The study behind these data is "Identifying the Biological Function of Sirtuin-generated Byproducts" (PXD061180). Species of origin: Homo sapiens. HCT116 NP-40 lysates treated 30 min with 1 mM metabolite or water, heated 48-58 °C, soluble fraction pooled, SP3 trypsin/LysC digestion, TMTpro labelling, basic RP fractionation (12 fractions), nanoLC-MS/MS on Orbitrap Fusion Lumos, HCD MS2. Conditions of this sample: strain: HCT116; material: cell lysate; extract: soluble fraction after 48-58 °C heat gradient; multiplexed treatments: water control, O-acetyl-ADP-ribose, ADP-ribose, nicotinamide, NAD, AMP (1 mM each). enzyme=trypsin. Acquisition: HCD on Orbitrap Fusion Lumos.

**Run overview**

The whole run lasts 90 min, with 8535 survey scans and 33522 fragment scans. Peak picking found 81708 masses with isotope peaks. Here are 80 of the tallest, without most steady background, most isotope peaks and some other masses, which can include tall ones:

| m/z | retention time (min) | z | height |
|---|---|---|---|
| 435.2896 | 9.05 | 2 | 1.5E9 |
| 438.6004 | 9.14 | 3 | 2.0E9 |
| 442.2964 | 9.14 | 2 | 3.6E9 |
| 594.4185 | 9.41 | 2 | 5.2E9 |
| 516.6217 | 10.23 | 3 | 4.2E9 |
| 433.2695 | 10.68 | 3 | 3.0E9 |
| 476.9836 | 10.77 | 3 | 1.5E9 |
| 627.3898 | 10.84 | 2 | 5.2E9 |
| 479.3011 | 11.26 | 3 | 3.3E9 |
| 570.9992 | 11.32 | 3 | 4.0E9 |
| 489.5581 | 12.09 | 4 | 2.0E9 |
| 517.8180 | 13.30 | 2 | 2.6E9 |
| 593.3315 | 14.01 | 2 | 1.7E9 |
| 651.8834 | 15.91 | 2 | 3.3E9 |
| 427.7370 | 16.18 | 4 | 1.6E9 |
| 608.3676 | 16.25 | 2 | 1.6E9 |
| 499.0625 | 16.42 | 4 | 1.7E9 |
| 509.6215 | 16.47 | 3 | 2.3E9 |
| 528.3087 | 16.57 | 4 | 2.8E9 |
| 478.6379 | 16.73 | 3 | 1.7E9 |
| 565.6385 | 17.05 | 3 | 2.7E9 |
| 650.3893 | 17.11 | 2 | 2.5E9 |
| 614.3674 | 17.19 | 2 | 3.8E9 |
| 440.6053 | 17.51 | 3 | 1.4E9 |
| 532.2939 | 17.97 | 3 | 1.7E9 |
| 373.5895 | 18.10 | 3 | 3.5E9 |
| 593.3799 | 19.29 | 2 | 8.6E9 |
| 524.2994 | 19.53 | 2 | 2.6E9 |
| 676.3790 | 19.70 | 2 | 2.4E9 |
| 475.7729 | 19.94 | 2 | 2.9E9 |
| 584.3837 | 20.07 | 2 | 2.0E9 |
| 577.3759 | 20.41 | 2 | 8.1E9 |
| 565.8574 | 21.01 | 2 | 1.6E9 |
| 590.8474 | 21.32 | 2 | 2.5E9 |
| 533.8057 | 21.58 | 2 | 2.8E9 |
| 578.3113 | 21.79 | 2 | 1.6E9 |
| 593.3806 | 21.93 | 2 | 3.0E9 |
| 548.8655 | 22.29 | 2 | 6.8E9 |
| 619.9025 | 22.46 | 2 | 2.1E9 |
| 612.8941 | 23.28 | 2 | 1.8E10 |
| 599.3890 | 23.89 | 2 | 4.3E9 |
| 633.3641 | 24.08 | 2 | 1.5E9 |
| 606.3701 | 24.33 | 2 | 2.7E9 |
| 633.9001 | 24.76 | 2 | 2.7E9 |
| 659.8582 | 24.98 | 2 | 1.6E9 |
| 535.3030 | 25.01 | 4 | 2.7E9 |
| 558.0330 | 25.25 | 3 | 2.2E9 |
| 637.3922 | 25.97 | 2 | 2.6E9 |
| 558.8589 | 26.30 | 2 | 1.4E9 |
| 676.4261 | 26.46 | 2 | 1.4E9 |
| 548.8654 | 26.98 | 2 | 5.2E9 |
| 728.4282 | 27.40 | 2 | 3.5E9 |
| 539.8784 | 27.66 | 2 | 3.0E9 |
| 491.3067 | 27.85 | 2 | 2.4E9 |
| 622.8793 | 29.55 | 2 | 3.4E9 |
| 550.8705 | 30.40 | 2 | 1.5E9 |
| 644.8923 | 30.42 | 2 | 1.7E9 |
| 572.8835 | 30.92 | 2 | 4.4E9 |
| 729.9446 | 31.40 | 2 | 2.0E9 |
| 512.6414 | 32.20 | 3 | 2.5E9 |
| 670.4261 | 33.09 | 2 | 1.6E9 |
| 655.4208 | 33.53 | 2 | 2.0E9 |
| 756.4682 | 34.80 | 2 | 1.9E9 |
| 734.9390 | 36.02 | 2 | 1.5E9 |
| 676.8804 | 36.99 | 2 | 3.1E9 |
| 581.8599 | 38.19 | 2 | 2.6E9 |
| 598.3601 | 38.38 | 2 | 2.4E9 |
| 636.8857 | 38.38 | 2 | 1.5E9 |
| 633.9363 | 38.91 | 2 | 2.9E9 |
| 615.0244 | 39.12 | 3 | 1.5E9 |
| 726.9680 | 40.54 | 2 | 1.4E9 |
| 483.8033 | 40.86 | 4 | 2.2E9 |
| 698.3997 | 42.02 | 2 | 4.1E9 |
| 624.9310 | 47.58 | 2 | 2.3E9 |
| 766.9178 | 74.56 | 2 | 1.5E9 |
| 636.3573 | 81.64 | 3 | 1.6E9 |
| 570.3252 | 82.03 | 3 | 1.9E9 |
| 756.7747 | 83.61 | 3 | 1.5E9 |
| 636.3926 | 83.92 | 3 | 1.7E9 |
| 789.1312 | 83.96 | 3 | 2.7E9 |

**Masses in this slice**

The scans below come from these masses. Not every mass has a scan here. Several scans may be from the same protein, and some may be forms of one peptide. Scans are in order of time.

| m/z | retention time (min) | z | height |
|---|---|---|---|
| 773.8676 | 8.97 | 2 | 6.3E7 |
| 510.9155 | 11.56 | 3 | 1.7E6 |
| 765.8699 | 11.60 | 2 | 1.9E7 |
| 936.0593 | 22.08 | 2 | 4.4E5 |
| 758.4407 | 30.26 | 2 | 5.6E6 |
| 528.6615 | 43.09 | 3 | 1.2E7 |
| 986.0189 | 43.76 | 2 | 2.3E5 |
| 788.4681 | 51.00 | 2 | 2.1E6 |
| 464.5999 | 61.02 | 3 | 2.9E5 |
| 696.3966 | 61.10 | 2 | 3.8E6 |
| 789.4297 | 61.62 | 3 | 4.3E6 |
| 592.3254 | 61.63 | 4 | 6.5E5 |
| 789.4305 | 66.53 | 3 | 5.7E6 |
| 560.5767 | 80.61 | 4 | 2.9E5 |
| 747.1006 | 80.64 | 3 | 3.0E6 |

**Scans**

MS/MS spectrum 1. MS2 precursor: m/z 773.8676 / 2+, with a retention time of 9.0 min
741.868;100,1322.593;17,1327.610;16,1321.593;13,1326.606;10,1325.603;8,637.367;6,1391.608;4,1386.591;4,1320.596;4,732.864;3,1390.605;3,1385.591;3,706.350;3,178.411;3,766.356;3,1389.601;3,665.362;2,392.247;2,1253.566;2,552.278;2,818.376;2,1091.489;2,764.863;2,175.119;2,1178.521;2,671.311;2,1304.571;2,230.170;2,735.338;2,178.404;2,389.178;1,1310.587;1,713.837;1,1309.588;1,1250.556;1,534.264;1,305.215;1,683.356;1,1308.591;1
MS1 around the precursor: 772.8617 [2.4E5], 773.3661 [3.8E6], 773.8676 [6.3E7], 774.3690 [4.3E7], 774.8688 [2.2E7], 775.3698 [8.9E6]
Fragment ions: y1 = 175.12, y6 = 534.26, y8 = 735.34, b1 = 392.25, b2 = 552.28, b3 = 665.36, y4-NH3 = 389.18, y9-CH4SO = 818.38, y11-CH4SO = 1091.49, a3 = 637.37, precursor-CH4SO++ = 741.87, precursor-H2O++ = 764.86, intact tag = 305.22
Peptide matches:
* [+304.2071]-SC[+57.0215]IM[+15.9949]NSGASGSR - 0.90
Protein: Disintegrin and metalloproteinase domain-containing protein 9 (ADAM9, Q13443)

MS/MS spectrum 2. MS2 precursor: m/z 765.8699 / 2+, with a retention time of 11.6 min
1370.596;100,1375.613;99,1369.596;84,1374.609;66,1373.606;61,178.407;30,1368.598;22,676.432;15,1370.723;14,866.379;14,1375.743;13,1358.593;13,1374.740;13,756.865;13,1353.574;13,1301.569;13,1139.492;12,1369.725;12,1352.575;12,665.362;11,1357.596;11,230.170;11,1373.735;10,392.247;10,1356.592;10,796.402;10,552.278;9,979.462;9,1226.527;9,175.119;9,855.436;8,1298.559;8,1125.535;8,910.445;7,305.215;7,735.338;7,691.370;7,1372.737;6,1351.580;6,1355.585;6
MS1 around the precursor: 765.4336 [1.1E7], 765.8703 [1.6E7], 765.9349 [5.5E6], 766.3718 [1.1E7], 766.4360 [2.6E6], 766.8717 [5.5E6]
Compared with scan 1, this peptide measures about 16.00 Da lighter. Recurring here: that scan's b1, b2, b3, y1 and y8.
Fragment ions: y1 = 175.12, y8 = 735.34, y9 = 866.38, y10 = 979.46, y11 = 1139.49, b1 = 392.25, b2 = 552.28, b3 = 665.36, b4 = 796.40, b5 = 910.45, b8 = 1125.54, precursor-H2O++ = 756.87, intact tag = 305.22
Peptide matches:
* [+304.2071]-SC[+57.0215]IMNSGASGSR - 0.90
Protein: Disintegrin and metalloproteinase domain-containing protein 9 (ADAM9, Q13443)

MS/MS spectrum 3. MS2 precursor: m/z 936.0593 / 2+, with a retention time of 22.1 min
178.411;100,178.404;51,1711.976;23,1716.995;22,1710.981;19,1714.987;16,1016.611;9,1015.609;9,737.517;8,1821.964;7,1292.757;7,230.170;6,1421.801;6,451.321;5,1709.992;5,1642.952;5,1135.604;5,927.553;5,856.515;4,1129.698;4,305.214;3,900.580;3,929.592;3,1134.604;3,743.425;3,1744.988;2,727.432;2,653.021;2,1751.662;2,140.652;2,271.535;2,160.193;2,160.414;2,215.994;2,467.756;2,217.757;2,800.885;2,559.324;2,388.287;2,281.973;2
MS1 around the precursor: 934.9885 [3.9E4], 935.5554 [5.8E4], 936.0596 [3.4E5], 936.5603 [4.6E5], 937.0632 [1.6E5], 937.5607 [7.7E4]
Fragment ions: y1 = 451.32, y3 = 743.43, y4 = 856.52, y6 = 1134.60, b1 = 737.52, b2 = 900.58, b3 = 1015.61, precursor-NH3++ = 927.55, intact tag = 305.21, b3 isotope = 1016.61
Peptide matches:
* [+304.2071]-K[+304.2071]YDIYEK[+304.2071] - 0.45
* [+304.2071]-K[+304.2071]YDLYEK[+304.2071] - 0.45
Leucine and isoleucine cannot be told apart here.
Protein: Interleukin-13 receptor subunit alpha-1 (IL13RA1, P78552) (or a close relative)

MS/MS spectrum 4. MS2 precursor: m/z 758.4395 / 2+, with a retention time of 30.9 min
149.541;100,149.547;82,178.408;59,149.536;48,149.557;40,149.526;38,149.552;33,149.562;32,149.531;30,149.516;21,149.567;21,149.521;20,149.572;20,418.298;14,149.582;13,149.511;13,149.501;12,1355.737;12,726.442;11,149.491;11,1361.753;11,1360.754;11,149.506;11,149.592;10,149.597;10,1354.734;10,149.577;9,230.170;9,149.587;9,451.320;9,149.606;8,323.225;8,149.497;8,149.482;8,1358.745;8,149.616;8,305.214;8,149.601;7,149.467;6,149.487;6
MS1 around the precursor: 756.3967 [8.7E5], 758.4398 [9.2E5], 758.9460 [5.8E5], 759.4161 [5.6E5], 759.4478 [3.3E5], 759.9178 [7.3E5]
Fragment ions: y1 = 451.32, intact tag = 305.21
Peptide matches:
* [+304.2071]-VDLC[+57.0215]SVSK[+304.2071] - 0.60
Protein: Protein WWC2 (WWC2, Q6AWC2), if the peptide is right

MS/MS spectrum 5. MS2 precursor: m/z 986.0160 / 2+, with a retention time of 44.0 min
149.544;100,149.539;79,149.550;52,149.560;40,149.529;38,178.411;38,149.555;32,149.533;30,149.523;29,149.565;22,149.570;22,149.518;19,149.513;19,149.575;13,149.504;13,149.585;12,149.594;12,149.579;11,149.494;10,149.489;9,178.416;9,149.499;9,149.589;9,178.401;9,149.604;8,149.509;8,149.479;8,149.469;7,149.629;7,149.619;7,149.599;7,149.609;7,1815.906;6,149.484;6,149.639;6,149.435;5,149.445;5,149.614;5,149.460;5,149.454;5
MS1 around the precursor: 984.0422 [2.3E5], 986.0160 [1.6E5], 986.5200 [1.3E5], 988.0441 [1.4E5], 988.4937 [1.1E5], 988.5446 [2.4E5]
Fragment ions: none
Peptide matches:
* [+304.2071]-QQLESVSNGWTVYR - 0.60
Protein: Integrator complex subunit 7 (INTS7, Q9NVH2), if the peptide is right

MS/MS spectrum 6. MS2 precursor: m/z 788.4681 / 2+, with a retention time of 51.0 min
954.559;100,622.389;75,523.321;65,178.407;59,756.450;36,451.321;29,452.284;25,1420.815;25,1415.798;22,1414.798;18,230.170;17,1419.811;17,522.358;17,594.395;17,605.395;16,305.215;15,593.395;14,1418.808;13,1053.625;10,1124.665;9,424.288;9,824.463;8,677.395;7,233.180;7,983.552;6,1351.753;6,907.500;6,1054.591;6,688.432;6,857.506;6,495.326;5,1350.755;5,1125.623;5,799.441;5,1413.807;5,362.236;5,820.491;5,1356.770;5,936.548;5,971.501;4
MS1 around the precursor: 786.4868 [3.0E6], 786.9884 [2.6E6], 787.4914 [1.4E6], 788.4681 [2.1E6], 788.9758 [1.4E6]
Fragment ions: y1 = 451.32, y2 = 522.36, y3 = 593.40, y5 = 857.51, y6 = 954.56, y7 = 1053.63, y8 = 1124.67, b1 = 452.28, b2 = 523.32, b3 = 622.39, b5 = 820.49, b6 = 983.55, b7 = 1054.59, b8 = 1125.62, y6-H2O = 936.55, a1 = 424.29, a2 = 495.33, a3 = 594.40, intact tag = 305.22
Peptide matches:
* [+304.2071]-FAVPTYAAK[+304.2071] - 0.90
Protein: Disintegrin and metalloproteinase domain-containing protein 9 (ADAM9, Q13443)

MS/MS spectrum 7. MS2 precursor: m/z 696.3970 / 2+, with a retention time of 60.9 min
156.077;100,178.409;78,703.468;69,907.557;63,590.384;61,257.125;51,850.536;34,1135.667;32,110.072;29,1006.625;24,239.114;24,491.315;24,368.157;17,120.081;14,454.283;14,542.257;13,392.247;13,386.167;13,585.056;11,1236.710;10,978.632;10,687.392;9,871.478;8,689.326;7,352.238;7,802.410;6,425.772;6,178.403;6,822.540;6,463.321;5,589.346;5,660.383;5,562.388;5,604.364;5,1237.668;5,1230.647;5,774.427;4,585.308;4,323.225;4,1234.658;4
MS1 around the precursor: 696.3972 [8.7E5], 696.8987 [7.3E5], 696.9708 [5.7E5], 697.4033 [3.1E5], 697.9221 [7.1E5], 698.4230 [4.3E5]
Fragment ions: y1 = 156.08, y2 = 257.13, y3 = 386.17, y5 = 542.26, y6 = 689.33, y7 = 802.41, b1 = 392.25, b2 = 491.32, b3 = 590.38, b4 = 703.47, b5 = 850.54, b6 = 907.56, b7 = 1006.63, b8 = 1135.67, b9 = 1236.71, y2-H2O = 239.11, y3-H2O = 368.16, a2 = 463.32, a3 = 562.39, a5 = 822.54, a7 = 978.63, precursor-H2O++ = 687.39, imm H = 110.07, imm F = 120.08
Peptide matches:
* [+304.2071]-SVVLFGVETH - 0.99
Protein: Isochorismatase domain-containing protein 1 (ISOC1, Q96CN7)

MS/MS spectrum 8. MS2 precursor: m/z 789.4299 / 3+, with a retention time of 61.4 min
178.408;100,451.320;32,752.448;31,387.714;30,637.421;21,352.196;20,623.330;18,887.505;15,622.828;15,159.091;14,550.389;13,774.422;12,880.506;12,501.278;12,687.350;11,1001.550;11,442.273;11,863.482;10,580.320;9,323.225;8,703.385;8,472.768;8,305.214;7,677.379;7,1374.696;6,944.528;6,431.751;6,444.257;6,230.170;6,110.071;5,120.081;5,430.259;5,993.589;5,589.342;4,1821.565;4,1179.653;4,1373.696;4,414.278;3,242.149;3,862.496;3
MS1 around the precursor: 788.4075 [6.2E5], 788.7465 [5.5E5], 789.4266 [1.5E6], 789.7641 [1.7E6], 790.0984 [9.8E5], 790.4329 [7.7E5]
Fragment ions: y1 = 451.32, y2 = 550.39, y3 = 637.42, y4 = 752.45, y5 = 880.51, y6 = 993.59, y8 = 1179.65, b1 = 442.27, b2 = 589.34, b3 = 703.39, b3++ = 352.20, b4 = 774.42, b4++ = 387.71, b5 = 887.51, b5++ = 444.26, b6 = 944.53, b6++ = 472.77, b7 = 1001.55, b7++ = 501.28, b9++ = 622.83, b10 = 1373.70, b10++ = 687.35, y5-H2O = 862.50, y5-NH3 = 863.48, y5-H2O++ = 431.75, a1 = 414.28, internal LQ = 242.15, imm H = 110.07, imm F = 120.08, imm W = 159.09, intact tag = 305.21, b9++ isotope = 623.33, b10 isotope = 1374.70
Peptide matches:
* [+304.2071]-HFNALGGWGELQN[+0.9840]SVK[+304.2071] - 0.99
Protein: Leukotriene A-4 hydrolase (LTA4H, P09960)

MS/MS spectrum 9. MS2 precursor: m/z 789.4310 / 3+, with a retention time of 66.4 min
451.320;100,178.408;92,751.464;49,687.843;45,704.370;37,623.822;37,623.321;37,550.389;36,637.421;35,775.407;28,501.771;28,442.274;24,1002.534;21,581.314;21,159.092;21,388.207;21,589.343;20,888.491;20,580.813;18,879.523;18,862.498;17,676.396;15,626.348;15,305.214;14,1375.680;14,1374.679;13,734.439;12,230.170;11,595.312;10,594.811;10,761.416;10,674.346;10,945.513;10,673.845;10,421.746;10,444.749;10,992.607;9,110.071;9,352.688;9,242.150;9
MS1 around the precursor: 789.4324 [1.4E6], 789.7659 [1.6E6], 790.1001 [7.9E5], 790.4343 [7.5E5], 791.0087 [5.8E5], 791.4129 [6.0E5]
Same precursor as scan 8, but 5 min later. A modification may sit on another residue here, which would move the fragments between the two sites. The peaks in common include scan 8's b1, b2, y1, y2 and y3.
Fragment ions: y1 = 451.32, y2 = 550.39, y3 = 637.42, y4 = 751.46, y5 = 879.52, y6 = 992.61, b1 = 442.27, b2 = 589.34, b3 = 704.37, b3++ = 352.69, b4 = 775.41, b4++ = 388.21, b5 = 888.49, b5++ = 444.75, b6 = 945.51, b7 = 1002.53, b7++ = 501.77, b8++ = 594.81, b9++ = 623.32, b10 = 1374.68, b10++ = 687.84, y4-NH3 = 734.44, y5-NH3 = 862.50, internal LQ = 242.15, imm H = 110.07, imm W = 159.09, intact tag = 305.21, b8++ isotope = 595.31, b9++ isotope = 623.82, b10 isotope = 1375.68
Peptide matches:
* [+304.2071]-HFN[+0.9840]ALGGWGELQNSVK[+304.2071] - 0.99
Protein: Leukotriene A-4 hydrolase (LTA4H, P09960)

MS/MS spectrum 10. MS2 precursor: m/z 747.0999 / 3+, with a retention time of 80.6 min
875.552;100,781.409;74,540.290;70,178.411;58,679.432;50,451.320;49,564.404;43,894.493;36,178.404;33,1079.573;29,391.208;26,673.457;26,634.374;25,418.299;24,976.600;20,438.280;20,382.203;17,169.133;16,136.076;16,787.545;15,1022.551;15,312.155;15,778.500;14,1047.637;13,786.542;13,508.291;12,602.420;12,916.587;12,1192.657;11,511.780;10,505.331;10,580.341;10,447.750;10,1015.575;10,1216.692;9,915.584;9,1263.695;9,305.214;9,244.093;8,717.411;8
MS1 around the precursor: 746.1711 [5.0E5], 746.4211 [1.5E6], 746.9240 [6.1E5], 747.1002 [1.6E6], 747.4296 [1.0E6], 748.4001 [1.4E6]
Fragment ions: y1 = 451.32, y2 = 564.40, y3 = 679.43, y4 = 778.50, y5 = 875.55, y5++ = 438.28, y6 = 976.60, y7 = 1047.64, b1 = 418.30, b2 = 505.33, b3 = 634.37, b4 = 781.41, b5 = 894.49, b6 = 1022.55, b7 = 1079.57, b8 = 1192.66, b9 = 1263.70, b4-CH4SO = 717.41, b7-CH4SO = 1015.58, internal PVD = 312.16, intact tag = 305.21
Peptide matches:
* [+304.2071]-ISEM[+15.9949]IQGLATPVDLK[+304.2071] - 0.99
Protein: Integrator complex subunit 7 (INTS7, Q9NVH2)

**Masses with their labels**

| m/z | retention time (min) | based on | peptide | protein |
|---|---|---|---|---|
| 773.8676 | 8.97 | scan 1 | [+304.2071]-SC[+57.0215]IM[+15.9949]NSGASGSR | ADAM9 |
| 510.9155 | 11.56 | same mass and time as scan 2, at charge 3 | [+304.2071]-SC[+57.0215]IMNSGASGSR | ADAM9 |
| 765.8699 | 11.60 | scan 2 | [+304.2071]-SC[+57.0215]IMNSGASGSR | ADAM9 |
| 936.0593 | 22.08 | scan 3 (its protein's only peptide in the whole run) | [+304.2071]-K[+304.2071]YDIYEK[+304.2071] (I or L uncertain) | IL13RA1 (or a close relative) (rests on one peptide) |
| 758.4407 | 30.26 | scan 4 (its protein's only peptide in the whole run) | [+304.2071]-VDLC[+57.0215]SVSK[+304.2071] (uncertain) | WWC2, if the peptide is right (rests on one peptide) |
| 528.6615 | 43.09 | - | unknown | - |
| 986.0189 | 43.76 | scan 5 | [+304.2071]-QQLESVSNGWTVYR (uncertain) | INTS7, if the peptide is right |
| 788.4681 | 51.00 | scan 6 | [+304.2071]-FAVPTYAAK[+304.2071] | ADAM9 |
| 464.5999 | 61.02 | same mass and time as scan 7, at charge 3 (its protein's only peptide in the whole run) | [+304.2071]-SVVLFGVETH | ISOC1 (rests on one peptide) |
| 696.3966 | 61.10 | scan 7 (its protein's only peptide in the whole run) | [+304.2071]-SVVLFGVETH | ISOC1 (rests on one peptide) |
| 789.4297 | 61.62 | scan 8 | [+304.2071]-HFNALGGWGELQN[+0.9840]SVK[+304.2071] | LTA4H |
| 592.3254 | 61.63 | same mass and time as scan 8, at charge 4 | [+304.2071]-HFNALGGWGELQN[+0.9840]SVK[+304.2071] | LTA4H |
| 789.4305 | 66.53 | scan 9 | [+304.2071]-HFN[+0.9840]ALGGWGELQNSVK[+304.2071] | LTA4H |
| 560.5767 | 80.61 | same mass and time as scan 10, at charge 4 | [+304.2071]-ISEM[+15.9949]IQGLATPVDLK[+304.2071] | INTS7 |
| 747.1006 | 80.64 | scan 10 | [+304.2071]-ISEM[+15.9949]IQGLATPVDLK[+304.2071] | INTS7 |

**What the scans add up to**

- Scans 1, 2 and 6: 2 peptides of Disintegrin and metalloproteinase domain-containing protein 9 (ADAM9, Q13443). These scans cover residues 369-380 and 773-781 of its 819 residues.